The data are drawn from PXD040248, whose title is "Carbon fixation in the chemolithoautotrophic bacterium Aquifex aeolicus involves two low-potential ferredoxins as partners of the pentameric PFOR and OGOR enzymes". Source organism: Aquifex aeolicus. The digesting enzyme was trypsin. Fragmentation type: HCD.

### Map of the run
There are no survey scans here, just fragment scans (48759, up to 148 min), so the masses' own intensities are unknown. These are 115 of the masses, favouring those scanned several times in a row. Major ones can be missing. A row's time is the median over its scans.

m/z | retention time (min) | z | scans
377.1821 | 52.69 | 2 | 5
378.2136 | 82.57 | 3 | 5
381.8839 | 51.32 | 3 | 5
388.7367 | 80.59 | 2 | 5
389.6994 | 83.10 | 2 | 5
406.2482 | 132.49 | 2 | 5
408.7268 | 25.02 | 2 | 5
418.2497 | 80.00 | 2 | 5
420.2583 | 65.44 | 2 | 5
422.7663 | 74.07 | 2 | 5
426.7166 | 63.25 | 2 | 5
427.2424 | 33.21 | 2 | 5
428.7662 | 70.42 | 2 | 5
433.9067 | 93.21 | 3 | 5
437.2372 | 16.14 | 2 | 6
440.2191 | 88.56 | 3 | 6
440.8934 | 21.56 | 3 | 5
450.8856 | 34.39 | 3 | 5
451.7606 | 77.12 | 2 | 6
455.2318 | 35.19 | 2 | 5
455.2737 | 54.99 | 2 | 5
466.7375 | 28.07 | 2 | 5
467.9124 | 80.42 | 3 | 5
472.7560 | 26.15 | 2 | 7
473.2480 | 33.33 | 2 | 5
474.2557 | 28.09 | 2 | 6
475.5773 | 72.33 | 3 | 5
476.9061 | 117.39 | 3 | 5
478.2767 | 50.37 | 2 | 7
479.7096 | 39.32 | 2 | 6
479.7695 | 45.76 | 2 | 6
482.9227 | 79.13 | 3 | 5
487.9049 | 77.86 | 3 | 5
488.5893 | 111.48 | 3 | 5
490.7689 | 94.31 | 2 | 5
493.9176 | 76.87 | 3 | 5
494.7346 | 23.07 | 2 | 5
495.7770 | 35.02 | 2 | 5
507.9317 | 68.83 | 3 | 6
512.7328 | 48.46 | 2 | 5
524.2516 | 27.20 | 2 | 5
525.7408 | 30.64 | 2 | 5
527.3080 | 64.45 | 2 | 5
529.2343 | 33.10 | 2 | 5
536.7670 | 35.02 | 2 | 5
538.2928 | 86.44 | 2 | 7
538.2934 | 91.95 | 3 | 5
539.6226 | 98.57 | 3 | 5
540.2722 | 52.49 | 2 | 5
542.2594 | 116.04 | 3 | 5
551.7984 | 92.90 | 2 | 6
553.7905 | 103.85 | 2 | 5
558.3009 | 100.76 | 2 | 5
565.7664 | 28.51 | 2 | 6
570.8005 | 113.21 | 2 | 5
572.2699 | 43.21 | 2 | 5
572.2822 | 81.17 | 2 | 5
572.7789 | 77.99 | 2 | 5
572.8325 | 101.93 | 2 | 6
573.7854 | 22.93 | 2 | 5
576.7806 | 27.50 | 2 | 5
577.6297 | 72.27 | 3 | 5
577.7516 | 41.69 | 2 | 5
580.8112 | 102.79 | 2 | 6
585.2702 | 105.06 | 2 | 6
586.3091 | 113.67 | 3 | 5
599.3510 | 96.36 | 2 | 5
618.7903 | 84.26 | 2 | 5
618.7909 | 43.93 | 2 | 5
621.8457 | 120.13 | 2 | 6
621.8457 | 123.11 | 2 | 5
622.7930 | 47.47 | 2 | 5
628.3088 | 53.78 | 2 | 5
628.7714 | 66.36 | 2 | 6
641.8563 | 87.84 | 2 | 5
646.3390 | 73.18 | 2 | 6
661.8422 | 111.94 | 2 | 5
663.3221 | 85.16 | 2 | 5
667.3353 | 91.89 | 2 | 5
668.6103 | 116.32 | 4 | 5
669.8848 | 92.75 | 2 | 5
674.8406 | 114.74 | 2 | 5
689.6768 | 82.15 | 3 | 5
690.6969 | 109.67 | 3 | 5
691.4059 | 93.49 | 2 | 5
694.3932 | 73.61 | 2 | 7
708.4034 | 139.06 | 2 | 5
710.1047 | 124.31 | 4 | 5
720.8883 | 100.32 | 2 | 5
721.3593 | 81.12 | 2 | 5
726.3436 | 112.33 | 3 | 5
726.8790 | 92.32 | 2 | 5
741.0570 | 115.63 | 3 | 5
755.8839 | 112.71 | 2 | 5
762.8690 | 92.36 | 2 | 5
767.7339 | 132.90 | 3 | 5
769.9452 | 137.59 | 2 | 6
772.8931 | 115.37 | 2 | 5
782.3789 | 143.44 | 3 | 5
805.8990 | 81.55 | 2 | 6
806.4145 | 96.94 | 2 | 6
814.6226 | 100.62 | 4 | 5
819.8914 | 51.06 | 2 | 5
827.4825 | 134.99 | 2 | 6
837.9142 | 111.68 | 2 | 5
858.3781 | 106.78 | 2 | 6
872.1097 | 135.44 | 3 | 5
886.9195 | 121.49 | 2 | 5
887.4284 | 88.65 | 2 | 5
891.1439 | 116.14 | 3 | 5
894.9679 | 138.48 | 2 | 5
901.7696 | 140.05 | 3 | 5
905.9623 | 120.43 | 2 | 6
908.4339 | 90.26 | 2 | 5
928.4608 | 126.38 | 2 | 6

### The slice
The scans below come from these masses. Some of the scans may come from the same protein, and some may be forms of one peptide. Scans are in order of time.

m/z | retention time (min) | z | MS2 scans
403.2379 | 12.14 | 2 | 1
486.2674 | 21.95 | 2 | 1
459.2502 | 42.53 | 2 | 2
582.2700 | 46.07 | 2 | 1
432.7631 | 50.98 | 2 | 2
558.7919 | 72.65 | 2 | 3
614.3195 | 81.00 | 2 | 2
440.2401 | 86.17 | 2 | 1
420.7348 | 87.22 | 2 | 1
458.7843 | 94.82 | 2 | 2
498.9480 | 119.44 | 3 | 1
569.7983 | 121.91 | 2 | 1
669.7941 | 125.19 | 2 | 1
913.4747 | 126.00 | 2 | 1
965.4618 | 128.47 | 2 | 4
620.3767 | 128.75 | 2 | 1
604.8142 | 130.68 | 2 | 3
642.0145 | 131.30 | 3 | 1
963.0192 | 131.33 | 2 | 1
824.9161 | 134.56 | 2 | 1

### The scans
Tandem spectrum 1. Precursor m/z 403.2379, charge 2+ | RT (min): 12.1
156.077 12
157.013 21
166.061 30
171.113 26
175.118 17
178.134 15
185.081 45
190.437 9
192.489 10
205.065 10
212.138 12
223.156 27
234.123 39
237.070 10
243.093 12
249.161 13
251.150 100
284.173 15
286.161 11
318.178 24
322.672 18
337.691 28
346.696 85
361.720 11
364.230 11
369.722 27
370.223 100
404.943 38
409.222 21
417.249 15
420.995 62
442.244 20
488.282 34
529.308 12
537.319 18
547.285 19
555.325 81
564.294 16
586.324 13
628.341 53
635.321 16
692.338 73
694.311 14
Annotation: {"284.173": "y2", "442.244": "y4", "555.325": "y5", "346.696": "y6++", "251.150": "b2", "364.230": "b3", "537.319": "y5-H2O", "337.691": "y6-H2O++", "223.156": "a2", "409.222": "internal HLSA"}
Best candidate: LHLSAHK, probability 98%
Apparently also in the isolation window: IGM(+15.99)AVGNK, charge 2, m/z 403.22; its peaks: b2 171.113, y3 318.178, y4 417.249, y5 488.282, y6 635.321, y7 692.338

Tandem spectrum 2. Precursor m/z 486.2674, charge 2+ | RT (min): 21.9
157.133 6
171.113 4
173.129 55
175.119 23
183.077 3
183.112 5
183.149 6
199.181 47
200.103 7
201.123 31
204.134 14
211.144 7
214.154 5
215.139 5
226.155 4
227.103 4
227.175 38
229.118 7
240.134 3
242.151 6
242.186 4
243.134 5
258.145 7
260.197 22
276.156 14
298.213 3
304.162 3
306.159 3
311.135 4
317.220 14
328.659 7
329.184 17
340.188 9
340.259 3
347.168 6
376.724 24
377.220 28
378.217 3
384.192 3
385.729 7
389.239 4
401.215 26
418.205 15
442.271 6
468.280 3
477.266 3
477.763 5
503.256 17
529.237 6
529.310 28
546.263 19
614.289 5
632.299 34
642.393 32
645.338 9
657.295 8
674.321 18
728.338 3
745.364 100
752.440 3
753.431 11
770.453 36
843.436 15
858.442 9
Annotation: {"175.119": "y1", "347.168": "y3", "418.205": "y4", "546.263": "y5", "674.321": "y6", "745.364": "y7", "858.442": "y8", "227.175": "b2", "298.213": "b3", "529.237": "y5-NH3", "657.295": "y6-NH3", "328.659": "y6-H2O++", "728.338": "y7-NH3", "199.181": "a2", "477.266": "precursor-H2O++"}
Best candidate: LLAQQAGDR, probability 99%
Apparently also in the isolation window: SIQIKPER, charge 2, m/z 485.79; its peaks: b2 201.123, y2 304.162, b3 329.184, y3 401.215, y4 529.310, y5 642.393, y6 770.453

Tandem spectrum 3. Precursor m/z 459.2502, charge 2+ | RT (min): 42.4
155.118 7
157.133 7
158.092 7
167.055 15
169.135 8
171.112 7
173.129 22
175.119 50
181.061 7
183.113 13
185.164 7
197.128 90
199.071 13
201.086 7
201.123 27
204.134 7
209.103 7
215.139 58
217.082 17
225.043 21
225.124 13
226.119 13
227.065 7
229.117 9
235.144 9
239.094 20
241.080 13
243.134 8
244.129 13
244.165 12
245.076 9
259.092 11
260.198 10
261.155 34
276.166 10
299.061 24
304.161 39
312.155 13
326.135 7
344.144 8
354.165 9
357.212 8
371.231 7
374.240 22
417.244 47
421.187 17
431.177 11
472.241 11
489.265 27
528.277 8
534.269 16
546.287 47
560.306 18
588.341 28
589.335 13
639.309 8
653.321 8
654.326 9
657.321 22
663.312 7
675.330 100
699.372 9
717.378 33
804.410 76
Annotation: {"261.155": "y2", "374.240": "y3", "489.265": "y4", "588.341": "y5", "717.378": "y6", "804.410": "y7", "201.123": "b2", "244.129": "y2-NH3", "357.212": "y3-NH3", "472.241": "y4-NH3", "699.372": "y6-H2O", "183.113": "b2-H2O", "312.155": "b3-H2O", "173.129": "a2", "326.135": "internal EVD-H2O", "344.144": "internal EVD", "431.177": "internal SEVD"}
Best candidate: LSEVDLNK, probability 99%

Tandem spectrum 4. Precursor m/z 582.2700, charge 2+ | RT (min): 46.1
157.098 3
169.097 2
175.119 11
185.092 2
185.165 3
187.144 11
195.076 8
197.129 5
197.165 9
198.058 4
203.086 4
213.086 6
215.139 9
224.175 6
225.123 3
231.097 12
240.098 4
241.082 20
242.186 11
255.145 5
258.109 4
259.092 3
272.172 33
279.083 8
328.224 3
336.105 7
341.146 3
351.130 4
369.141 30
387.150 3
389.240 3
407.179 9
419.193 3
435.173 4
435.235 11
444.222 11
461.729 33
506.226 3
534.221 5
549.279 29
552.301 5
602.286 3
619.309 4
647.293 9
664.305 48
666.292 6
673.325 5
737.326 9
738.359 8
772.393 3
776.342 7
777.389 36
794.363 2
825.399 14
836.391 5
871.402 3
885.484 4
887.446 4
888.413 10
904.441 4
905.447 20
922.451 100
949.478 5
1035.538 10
Annotation: {"175.119": "y1", "272.172": "y2", "435.235": "y3", "549.279": "y4", "664.305": "y5", "777.389": "y6", "905.447": "y7", "259.092": "b2", "387.150": "b3", "255.145": "y2-NH3", "888.413": "y7-NH3", "444.222": "y7-H2O++", "241.082": "b2-H2O", "369.141": "b3-H2O", "231.097": "a2", "240.098": "internal EQ-H2O", "258.109": "internal EQ", "506.226": "internal LDNY"}
Best candidate: EEQLDNYPR, probability 99%
Apparently also in the isolation window: KLPSGEYLEK, charge 2, m/z 582.32; its peaks: b2 242.186, y3 389.240, y4 552.301, y7 825.399, y8 922.451, y9 1035.538

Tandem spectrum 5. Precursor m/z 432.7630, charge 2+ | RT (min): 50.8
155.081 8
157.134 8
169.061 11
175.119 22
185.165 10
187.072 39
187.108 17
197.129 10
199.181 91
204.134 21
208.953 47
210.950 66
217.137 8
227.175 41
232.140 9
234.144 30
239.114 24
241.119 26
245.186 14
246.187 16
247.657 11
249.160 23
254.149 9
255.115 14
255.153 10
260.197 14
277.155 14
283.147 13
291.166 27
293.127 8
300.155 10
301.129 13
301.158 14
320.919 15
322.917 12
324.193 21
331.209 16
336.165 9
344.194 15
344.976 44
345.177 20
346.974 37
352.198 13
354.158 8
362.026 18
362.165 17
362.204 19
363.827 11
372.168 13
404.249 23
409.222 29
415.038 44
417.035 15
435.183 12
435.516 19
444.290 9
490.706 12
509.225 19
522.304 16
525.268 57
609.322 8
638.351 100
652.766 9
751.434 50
Annotation: {"234.144": "y2", "362.204": "y3", "525.268": "y4", "638.351": "y5", "751.434": "y6", "227.175": "b2", "344.194": "y3-H2O", "345.177": "y3-NH3", "199.181": "a2"}
Best candidate: ILIYQSK, probability 99%

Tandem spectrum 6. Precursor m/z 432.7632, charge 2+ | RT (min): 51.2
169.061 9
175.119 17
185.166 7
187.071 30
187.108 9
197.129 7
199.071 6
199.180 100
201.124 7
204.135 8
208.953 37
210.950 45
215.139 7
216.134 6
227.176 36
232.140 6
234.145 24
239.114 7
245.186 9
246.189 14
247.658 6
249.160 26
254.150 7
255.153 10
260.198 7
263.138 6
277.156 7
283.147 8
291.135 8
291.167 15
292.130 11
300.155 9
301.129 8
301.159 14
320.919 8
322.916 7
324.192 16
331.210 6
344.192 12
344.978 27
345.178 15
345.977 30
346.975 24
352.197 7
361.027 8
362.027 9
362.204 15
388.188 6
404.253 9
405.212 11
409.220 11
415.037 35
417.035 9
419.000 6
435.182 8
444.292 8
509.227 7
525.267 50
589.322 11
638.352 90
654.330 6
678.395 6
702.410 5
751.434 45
The same precursor as scan 5 and at about the same time. The peaks in common include scan 5's b2, y2, y3, y4, y5 and y6.
Annotation: {"234.145": "y2", "362.204": "y3", "525.267": "y4", "263.138": "y4++", "638.352": "y5", "751.434": "y6", "227.176": "b2", "216.134": "y2-H2O", "344.192": "y3-H2O", "345.178": "y3-NH3", "199.180": "a2", "405.212": "internal IYQ"}
Best candidate: ILIYQSK, probability 99%

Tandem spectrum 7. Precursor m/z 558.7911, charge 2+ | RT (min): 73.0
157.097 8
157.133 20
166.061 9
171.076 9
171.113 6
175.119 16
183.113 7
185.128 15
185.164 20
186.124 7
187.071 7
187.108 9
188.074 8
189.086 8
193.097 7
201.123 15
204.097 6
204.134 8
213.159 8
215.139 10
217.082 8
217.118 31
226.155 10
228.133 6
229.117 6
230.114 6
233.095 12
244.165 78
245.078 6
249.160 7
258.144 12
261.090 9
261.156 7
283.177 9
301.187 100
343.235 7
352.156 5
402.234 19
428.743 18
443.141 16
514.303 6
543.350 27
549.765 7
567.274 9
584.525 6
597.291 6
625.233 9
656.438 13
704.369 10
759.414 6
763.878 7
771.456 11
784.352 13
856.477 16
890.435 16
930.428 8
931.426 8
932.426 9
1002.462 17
Annotation: {"244.165": "y2", "343.235": "y3", "543.350": "y5", "656.438": "y6", "771.456": "y7", "217.082": "b2", "226.155": "y2-H2O", "443.141": "b4-H2O", "189.086": "a2"}
Best candidate: ESEDISLVPK, probability 99%

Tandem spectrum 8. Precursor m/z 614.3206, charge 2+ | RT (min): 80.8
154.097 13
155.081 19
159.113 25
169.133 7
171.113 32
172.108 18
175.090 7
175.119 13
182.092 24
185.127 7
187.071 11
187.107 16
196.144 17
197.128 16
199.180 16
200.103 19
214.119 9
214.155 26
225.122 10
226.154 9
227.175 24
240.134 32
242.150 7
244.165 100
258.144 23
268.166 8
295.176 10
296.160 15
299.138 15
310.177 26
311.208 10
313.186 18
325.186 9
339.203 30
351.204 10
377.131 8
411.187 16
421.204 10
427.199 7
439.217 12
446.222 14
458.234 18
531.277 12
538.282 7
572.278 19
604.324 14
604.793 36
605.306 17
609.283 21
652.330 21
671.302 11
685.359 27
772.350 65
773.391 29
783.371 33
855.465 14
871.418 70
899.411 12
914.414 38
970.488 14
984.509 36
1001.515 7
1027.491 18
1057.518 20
Annotation: {"244.165": "y2", "446.222": "y4", "609.283": "y5", "772.350": "y6", "871.418": "y7", "970.488": "y8", "1057.518": "y9", "171.113": "b2", "258.144": "b3", "226.154": "y2-H2O", "240.134": "b3-H2O", "339.203": "b4-H2O", "605.306": "precursor-H2O++"}
Best candidate: GLSVVYYSDPK, probability 90%

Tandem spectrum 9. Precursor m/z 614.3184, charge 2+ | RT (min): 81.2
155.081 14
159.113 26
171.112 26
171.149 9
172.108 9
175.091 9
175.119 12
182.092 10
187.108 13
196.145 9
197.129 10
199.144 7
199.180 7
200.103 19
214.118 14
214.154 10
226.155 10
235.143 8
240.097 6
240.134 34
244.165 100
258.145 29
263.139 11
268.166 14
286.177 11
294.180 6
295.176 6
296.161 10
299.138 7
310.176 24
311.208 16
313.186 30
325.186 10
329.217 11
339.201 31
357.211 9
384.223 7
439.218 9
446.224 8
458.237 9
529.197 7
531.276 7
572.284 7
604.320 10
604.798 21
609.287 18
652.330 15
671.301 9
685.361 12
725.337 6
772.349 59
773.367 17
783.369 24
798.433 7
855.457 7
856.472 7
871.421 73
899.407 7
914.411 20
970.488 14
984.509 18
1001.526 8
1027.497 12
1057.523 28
The same precursor as scan 8 and at about the same time. Recurring here: scan 8's b3, y2, y4, y5, y6, y7, y8 and y9.
Annotation: {"244.165": "y2", "446.224": "y4", "609.287": "y5", "772.349": "y6", "871.421": "y7", "970.488": "y8", "1057.523": "y9", "171.112": "b2", "258.145": "b3", "357.211": "b4", "226.155": "y2-H2O", "240.134": "b3-H2O", "339.201": "b4-H2O", "329.217": "a4", "159.113": "internal SV-CO", "171.149": "internal VV-CO", "187.108": "internal SV", "199.144": "internal VV", "235.143": "internal VY-CO", "263.139": "internal VY", "268.166": "internal SVV-H2O", "286.177": "internal SVV"}
Best candidate: GLSVVYYSDPK, probability 99%
Apparently also in the isolation window: QAIMMNVEYK, charge 2, m/z 613.80; its peaks: b2 200.103, y2 310.176, b3 313.186, y3 439.218, y5 652.330, y6 783.369, y7 914.411, y8 1027.497

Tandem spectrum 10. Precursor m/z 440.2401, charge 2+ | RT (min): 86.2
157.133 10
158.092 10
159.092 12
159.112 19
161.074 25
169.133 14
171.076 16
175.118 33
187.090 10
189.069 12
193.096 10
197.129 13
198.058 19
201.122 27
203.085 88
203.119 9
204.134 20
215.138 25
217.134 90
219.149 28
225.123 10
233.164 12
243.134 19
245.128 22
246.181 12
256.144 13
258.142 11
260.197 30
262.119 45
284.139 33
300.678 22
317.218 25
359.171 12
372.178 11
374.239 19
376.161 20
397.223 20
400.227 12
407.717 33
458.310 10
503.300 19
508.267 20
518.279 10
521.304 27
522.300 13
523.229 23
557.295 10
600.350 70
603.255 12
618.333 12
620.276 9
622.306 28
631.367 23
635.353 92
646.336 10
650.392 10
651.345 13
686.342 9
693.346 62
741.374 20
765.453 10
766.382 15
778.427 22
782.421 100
Annotation: {"260.197": "y2", "374.239": "y3", "521.304": "y4", "635.353": "y5", "782.421": "y6", "245.128": "b2", "359.171": "b3", "620.276": "b5", "503.300": "y4-H2O", "603.255": "b5-NH3", "217.134": "a2", "376.161": "internal NFN", "523.229": "internal FNFN"}
Best candidate: PFNFNIK, probability 95%

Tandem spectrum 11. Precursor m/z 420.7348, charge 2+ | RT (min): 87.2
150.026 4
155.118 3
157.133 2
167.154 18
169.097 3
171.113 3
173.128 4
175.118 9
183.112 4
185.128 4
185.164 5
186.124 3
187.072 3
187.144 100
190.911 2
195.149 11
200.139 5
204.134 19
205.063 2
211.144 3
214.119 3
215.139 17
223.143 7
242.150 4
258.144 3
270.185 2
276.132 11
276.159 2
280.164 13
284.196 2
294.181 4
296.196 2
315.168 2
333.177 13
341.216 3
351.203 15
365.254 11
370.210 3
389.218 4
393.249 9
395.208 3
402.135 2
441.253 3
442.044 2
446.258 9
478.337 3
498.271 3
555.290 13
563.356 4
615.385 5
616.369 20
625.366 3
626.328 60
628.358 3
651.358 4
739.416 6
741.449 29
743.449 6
Annotation: {"204.134": "y2", "351.203": "y3", "498.271": "y4", "555.290": "y5", "626.328": "y6", "739.416": "y7", "370.210": "y7++", "215.139": "b2", "186.124": "y2-H2O", "187.144": "a2", "157.133": "internal IA-CO", "185.128": "internal IA", "242.150": "internal IAG", "276.132": "internal AGF", "389.218": "internal IAGF"}
Best candidate: TIAGFFGK, probability 99%

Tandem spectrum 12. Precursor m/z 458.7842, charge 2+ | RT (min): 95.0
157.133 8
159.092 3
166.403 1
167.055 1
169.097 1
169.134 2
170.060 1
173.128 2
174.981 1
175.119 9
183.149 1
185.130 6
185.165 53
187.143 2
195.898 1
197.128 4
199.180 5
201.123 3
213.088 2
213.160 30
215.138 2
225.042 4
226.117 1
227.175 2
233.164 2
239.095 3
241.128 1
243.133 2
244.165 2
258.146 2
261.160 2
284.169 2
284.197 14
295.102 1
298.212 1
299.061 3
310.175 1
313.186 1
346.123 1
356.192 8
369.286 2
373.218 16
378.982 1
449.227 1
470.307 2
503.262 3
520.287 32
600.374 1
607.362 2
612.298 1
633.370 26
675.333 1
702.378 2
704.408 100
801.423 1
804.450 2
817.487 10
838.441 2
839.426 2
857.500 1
Annotation: {"175.119": "y1", "373.218": "y3", "520.287": "y4", "633.370": "y5", "704.408": "y6", "817.487": "y7", "213.160": "b2", "284.197": "b3", "356.192": "y3-NH3", "503.262": "y4-NH3", "185.165": "a2", "157.133": "internal LA-CO", "185.130": "internal LA", "233.164": "internal IF-CO", "261.160": "internal IF", "298.212": "internal LAI"}
Best candidate: VLAIFPTR, probability 99%

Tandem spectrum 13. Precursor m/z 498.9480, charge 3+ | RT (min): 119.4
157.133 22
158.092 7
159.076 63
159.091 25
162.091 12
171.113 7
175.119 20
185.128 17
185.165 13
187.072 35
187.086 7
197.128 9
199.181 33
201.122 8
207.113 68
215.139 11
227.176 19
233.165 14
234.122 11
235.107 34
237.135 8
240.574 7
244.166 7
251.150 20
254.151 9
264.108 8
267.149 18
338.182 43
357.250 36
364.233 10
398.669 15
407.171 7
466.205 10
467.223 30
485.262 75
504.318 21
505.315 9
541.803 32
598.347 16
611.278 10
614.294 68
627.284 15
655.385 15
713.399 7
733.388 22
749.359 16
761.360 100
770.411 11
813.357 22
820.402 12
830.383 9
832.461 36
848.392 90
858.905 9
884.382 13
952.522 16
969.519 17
Annotation: {"357.250": "y3", "504.318": "y4", "733.388": "y6", "832.461": "y7", "969.519": "y8", "485.262": "y8++", "541.803": "y9++", "598.347": "y10++", "187.072": "b2", "159.076": "a2", "364.233": "internal LLH", "466.205": "internal HVND"}
Best candidate: GEILLHVNDFPLK, probability 99%
Apparently also in the isolation window: FSFFEYR, charge 2, m/z 498.23; its peaks: y1 175.119, b2 235.107, y2 338.182, y3 467.223, y4 614.294, y5 761.360, y6 848.392

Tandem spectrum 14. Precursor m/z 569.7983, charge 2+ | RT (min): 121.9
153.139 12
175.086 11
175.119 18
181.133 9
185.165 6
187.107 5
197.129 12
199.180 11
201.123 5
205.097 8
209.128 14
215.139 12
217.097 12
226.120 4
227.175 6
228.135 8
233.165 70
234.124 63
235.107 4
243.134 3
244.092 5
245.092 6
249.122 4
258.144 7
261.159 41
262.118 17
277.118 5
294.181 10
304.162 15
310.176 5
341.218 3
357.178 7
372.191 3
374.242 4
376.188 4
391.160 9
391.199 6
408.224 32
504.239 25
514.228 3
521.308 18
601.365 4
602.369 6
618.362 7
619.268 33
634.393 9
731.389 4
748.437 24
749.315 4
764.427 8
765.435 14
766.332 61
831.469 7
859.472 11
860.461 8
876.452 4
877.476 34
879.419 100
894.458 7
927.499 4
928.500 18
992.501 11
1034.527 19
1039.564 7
Annotation: {"294.181": "y2", "408.224": "y3", "521.308": "y4", "261.159": "y4++", "634.393": "y5", "748.437": "y6", "877.476": "y7", "262.118": "b2", "391.160": "b3", "391.199": "y3-NH3", "859.472": "y7-H2O", "860.461": "y7-NH3", "245.092": "b2-NH3", "234.124": "a2", "341.218": "internal NLI", "357.178": "internal ENL"}
Best candidate: NFENLINFK, probability 99%
Apparently also in the isolation window: FLLFDAEER, charge 2, m/z 570.29; its peaks: y1 175.119, y2 304.162, b3 374.242, y4 504.239, y5 619.268, y6 766.332, y7 879.419, y8 992.501

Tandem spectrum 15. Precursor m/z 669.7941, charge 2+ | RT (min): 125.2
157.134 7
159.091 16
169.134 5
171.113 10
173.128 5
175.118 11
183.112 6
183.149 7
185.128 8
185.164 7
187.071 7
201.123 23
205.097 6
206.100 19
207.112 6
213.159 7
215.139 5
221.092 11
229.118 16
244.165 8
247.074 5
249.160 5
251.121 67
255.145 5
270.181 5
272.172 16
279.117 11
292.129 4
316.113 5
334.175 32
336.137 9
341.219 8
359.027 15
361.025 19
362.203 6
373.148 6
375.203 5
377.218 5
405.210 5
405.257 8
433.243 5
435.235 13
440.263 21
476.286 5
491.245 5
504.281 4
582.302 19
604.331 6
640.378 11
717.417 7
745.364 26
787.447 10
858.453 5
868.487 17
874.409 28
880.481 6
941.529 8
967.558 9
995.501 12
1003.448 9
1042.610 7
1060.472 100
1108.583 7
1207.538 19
Annotation: {"175.118": "y1", "272.172": "y2", "435.235": "y3", "582.302": "y4", "745.364": "y5", "874.409": "y6", "1003.448": "y7", "1060.472": "y8", "1207.538": "y9", "279.117": "b2", "336.137": "b3", "255.145": "y2-NH3", "251.121": "a2", "205.097": "internal FG", "316.113": "internal GEE"}
Best candidate: MFGEEYFYPR, probability 99%
Apparently also in the isolation window: GEWVDLSIPPAR, charge 2, m/z 670.35; its peaks: b2 187.071, b3 373.148, y4 440.263, y6 640.378, y8 868.487, y9 967.558

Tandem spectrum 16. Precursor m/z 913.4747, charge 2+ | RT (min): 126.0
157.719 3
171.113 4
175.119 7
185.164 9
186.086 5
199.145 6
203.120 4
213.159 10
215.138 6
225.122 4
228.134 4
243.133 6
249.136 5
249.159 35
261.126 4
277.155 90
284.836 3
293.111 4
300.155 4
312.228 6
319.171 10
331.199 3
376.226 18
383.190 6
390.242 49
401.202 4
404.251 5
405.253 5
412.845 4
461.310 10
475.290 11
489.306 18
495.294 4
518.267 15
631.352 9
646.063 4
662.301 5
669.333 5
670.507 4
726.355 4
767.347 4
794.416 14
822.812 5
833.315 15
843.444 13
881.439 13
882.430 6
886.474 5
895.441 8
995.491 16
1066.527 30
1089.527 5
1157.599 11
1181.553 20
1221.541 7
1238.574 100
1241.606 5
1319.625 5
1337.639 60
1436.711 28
Annotation: {"175.119": "y1", "319.171": "y3", "518.267": "y5", "631.352": "y6", "794.416": "y7", "881.439": "y8", "995.491": "y9", "1066.527": "y10", "1181.553": "y11", "1238.574": "y12", "1337.639": "y13", "1436.711": "y14", "277.155": "b2", "390.242": "b3", "489.306": "b4", "1221.541": "y12-NH3", "1319.625": "y13-H2O", "249.159": "a2", "461.310": "a4", "185.164": "internal IV-CO", "186.086": "internal AN", "199.145": "internal VV", "213.159": "internal IV", "312.228": "internal IVV", "376.226": "internal YIV", "475.290": "internal YIVV"}
Best candidate: LYIVVGDANSYIQASGR, probability 99%

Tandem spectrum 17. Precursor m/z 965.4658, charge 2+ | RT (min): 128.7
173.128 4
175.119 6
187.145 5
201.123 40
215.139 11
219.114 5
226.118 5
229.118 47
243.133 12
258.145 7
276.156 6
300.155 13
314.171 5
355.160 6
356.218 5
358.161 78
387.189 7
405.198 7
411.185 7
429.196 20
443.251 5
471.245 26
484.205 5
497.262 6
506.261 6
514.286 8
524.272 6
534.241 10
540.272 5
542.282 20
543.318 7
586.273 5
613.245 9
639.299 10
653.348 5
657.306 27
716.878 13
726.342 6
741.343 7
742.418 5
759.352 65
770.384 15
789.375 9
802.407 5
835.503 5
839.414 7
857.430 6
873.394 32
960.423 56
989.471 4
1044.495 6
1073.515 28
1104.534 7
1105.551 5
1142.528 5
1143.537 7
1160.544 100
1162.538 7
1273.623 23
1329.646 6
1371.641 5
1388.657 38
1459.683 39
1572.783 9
Annotation: {"276.156": "y2", "405.198": "y3", "534.241": "y4", "759.352": "y6", "873.394": "y7", "960.423": "y8", "1073.515": "y9", "1160.544": "y10", "1273.623": "y11", "1388.657": "y12", "1459.683": "y13", "1572.783": "y14", "229.118": "b2", "358.161": "b3", "471.245": "b4", "542.282": "b5", "657.306": "b6", "770.384": "b7", "857.430": "b8", "258.145": "y2-H2O", "387.189": "y3-H2O", "741.343": "y6-H2O", "1142.528": "y10-H2O", "1371.641": "y12-NH3", "524.272": "b5-H2O", "639.299": "b6-H2O", "839.414": "b8-H2O", "201.123": "a2", "443.251": "a4", "514.286": "a5", "215.139": "internal LE-CO", "226.118": "internal PQ", "243.133": "internal LE", "300.155": "internal LAD", "314.171": "internal ELA", "355.160": "internal PQE", "356.218": "internal LEL", "429.196": "internal ELAD", "484.205": "internal PQEE", "613.245": "internal PQEEE"}
Best candidate: DLELADISLSNPQEEEK, probability 99%

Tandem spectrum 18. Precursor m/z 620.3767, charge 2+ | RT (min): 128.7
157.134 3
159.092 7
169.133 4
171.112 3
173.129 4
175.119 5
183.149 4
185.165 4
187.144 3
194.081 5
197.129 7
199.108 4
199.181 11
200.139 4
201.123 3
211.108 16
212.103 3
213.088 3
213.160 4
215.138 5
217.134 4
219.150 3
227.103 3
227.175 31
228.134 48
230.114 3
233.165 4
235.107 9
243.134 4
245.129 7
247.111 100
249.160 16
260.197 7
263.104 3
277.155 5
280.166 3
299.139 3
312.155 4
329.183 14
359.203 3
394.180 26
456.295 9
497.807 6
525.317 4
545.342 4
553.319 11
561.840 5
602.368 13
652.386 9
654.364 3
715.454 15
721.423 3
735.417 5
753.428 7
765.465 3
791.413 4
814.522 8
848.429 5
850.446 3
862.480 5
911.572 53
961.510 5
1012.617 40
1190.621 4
Annotation: {"260.197": "y2", "545.342": "y4", "602.368": "y5", "715.454": "y6", "814.522": "y7", "911.572": "y8", "456.295": "y8++", "1012.617": "y9", "228.134": "b2", "329.183": "b3", "497.807": "y9-H2O++", "561.840": "y10-H2O++", "211.108": "b2-NH3", "312.155": "b3-NH3", "200.139": "a2", "169.133": "internal PV-CO", "171.112": "internal LG", "185.165": "internal VL-CO", "197.129": "internal PV", "199.108": "internal TP", "212.103": "internal QT-H2O", "213.160": "internal VL", "230.114": "internal QT", "652.386": "internal PVLGWV", "159.092": "Imm-W"}
Best candidate: VQTPVLGWVIK, probability 99%

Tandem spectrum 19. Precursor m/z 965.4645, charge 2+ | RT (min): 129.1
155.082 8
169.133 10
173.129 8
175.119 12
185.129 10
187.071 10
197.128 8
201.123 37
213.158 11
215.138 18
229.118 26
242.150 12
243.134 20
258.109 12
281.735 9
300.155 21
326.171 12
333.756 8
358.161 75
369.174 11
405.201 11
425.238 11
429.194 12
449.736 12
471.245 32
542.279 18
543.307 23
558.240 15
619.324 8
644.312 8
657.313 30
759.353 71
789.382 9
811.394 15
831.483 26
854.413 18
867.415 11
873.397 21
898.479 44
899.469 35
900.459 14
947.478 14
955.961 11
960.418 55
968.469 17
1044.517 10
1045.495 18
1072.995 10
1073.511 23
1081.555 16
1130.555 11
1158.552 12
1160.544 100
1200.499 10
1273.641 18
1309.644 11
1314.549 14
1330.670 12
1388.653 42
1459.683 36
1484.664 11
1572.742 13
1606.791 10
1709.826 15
The same precursor as scan 17 and at about the same time. The peaks in common include scan 17's y6, y7, y8, y9, y10, y11, y12 and y13.
Annotation: {"405.201": "y3", "759.353": "y6", "873.397": "y7", "960.418": "y8", "1073.511": "y9", "1160.544": "y10", "1273.641": "y11", "1388.653": "y12", "1459.683": "y13", "229.118": "b2", "358.161": "b3", "471.245": "b4", "542.279": "b5", "657.313": "b6", "201.123": "a2", "185.129": "internal LA", "187.071": "internal AD", "215.138": "internal LE-CO", "243.134": "internal LE", "258.109": "internal QE", "300.155": "internal LAD"}
Best candidate: DLELADISLSNPQEEEK, probability 99%

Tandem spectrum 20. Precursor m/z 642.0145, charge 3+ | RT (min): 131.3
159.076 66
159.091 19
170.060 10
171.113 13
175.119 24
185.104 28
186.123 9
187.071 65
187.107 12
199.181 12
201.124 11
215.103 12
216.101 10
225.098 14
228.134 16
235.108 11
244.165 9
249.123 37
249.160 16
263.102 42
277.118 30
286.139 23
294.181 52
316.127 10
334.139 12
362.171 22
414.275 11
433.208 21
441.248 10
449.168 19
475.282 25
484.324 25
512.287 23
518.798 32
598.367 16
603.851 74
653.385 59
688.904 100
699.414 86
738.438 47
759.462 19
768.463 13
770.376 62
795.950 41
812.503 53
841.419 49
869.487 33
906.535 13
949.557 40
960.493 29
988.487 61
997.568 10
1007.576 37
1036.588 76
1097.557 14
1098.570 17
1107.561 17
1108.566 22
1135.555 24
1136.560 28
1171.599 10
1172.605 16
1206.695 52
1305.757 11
Annotation: {"175.119": "y1", "484.324": "y4", "598.367": "y5", "699.414": "y6", "812.503": "y7", "949.557": "y8", "475.282": "y8++", "1036.588": "y9", "518.798": "y9++", "1206.695": "y11", "603.851": "y11++", "1305.757": "y12", "653.385": "y12++", "688.904": "y13++", "738.438": "y14++", "795.950": "y15++", "869.487": "y16++", "187.071": "b2", "334.139": "b3", "449.168": "b4", "316.127": "b3-H2O", "159.076": "a2", "171.113": "internal VA", "187.107": "internal DV-CO", "201.124": "internal IS", "215.103": "internal DV", "225.098": "internal SH", "228.134": "internal AVG", "235.108": "internal FD-CO", "249.123": "internal EF-CO", "263.102": "internal FD", "277.118": "internal EF", "286.139": "internal DVA", "362.171": "internal FDV", "433.208": "internal FDVA"}
Best candidate: GEFDVAVGISHITNPLVR, probability 99%

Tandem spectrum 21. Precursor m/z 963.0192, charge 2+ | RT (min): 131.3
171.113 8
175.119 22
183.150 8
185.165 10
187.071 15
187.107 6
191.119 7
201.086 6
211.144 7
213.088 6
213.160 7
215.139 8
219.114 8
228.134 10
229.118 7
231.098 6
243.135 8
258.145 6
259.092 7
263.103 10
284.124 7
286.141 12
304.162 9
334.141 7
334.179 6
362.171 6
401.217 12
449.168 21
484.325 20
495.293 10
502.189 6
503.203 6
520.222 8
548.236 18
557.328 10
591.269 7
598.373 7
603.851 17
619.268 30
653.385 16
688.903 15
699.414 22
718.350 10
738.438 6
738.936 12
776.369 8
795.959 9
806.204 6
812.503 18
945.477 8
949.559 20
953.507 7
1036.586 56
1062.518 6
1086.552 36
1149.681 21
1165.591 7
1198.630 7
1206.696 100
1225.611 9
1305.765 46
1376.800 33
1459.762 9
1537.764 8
Annotation: {"175.119": "y1", "484.325": "y4", "598.373": "y5", "699.414": "y6", "812.503": "y7", "949.559": "y8", "1036.586": "y9", "1149.681": "y10", "1206.696": "y11", "603.851": "y11++", "1305.765": "y12", "653.385": "y12++", "1376.800": "y13", "688.903": "y13++", "738.438": "y14++", "795.959": "y15++", "187.071": "b2", "334.141": "b3", "449.168": "b4", "548.236": "b5", "619.268": "b6", "718.350": "b7", "1225.611": "b12", "1537.764": "b15", "953.507": "precursor-H2O++", "171.113": "internal VA", "183.150": "internal PL-CO", "185.165": "internal LV-CO", "211.144": "internal PL", "213.160": "internal LV", "215.139": "internal IT", "228.134": "internal AVG", "258.145": "internal GIS", "263.103": "internal FD", "286.141": "internal DVA", "362.171": "internal FDV", "738.936": "y14++ 13C"}
Best candidate: GEFDVAVGISHITNPLVR selected as M+1, probability 99%

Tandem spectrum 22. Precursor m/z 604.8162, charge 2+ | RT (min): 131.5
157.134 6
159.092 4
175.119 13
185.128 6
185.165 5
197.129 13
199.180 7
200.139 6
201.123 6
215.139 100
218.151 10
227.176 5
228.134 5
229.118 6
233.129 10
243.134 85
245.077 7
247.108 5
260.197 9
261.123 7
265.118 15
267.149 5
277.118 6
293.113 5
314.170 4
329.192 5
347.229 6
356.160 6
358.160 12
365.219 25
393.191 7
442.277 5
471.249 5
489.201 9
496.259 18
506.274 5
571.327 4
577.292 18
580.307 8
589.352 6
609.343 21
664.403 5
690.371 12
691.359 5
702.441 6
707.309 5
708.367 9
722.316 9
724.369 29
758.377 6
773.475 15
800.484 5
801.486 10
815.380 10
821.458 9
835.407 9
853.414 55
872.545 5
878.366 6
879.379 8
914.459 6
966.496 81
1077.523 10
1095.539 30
Annotation: {"218.151": "y2", "365.219": "y3", "496.259": "y4", "609.343": "y5", "724.369": "y6", "853.414": "y7", "966.496": "y8", "1095.539": "y9", "243.134": "b2", "200.139": "y2-H2O", "201.123": "y2-NH3", "835.407": "y7-H2O", "1077.523": "y9-H2O", "215.139": "a2", "229.118": "internal DL", "245.077": "internal ED", "358.160": "internal IED", "489.201": "internal EDLM"}
Best candidate: IEIEDLMFAK, probability 99%

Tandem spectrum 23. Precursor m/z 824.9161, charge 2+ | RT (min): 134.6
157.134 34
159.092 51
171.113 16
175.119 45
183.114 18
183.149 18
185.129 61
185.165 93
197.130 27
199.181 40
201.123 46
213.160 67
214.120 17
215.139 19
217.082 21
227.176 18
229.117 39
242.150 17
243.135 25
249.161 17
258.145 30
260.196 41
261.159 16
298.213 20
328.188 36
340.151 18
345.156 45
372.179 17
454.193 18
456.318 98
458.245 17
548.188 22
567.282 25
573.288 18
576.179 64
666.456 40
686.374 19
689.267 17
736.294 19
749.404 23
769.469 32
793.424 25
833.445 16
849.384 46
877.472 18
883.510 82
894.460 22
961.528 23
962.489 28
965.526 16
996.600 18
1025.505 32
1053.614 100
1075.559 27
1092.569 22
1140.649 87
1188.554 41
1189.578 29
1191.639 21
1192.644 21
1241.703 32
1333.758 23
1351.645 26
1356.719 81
Annotation: {"793.424": "y6", "894.460": "y7", "1025.505": "y8", "1188.554": "y9", "1351.645": "y10", "185.129": "b2", "298.213": "b3", "157.134": "a2"}
Best candidate: LALYYMTQEIEFK, probability 90%

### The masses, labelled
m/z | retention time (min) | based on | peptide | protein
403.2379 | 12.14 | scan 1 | LHLSAHK | rgy2
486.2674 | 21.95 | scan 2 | LLAQQAGDR | rgy2
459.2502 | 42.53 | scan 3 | LSEVDLNK | rgy2
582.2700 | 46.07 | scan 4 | EEQLDNYPR | rgy2
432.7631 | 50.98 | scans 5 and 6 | ILIYQSK | rgy2
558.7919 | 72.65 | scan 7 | ESEDISLVPK | rgy2
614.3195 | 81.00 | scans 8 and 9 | GLSVVYYSDPK | rgy2
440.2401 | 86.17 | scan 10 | PFNFNIK | rgy2
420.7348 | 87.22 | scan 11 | TIAGFFGK | rgy2
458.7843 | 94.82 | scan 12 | VLAIFPTR | rgy2
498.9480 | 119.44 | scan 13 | GEILLHVNDFPLK | rgy2
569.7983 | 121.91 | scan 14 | NFENLINFK | rgy2
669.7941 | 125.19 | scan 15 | MFGEEYFYPR | rgy2
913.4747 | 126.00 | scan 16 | LYIVVGDANSYIQASGR | rgy2
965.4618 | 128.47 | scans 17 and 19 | DLELADISLSNPQEEEK | rgy2
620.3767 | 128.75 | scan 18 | VQTPVLGWVIK | rgy2
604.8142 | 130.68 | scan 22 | IEIEDLMFAK | rgy2
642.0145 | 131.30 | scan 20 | GEFDVAVGISHITNPLVR | rgy2
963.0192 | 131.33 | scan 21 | GEFDVAVGISHITNPLVR selected as M+1 | rgy2
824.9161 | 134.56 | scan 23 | LALYYMTQEIEFK | rgy2

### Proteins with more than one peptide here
- Scans 1, 2, 3, 4, 5, 6, 7, 8, 9, 10, 11, 12, 13, 14, 15, 16, 17, 18, 19, 20, 21, 22 and 23: 19 peptides of Reverse gyrase 2 (rgy2, O67226). These scans cover residues 120-136, 150-156, 181-189, 358-375, 441-449, 476-485, 489-505, 517-527, 536-548, 550-557, 600-607, 730-736, 798-808, 818-840, 845-861, 880-886 and 926-935 of its 1159 residues.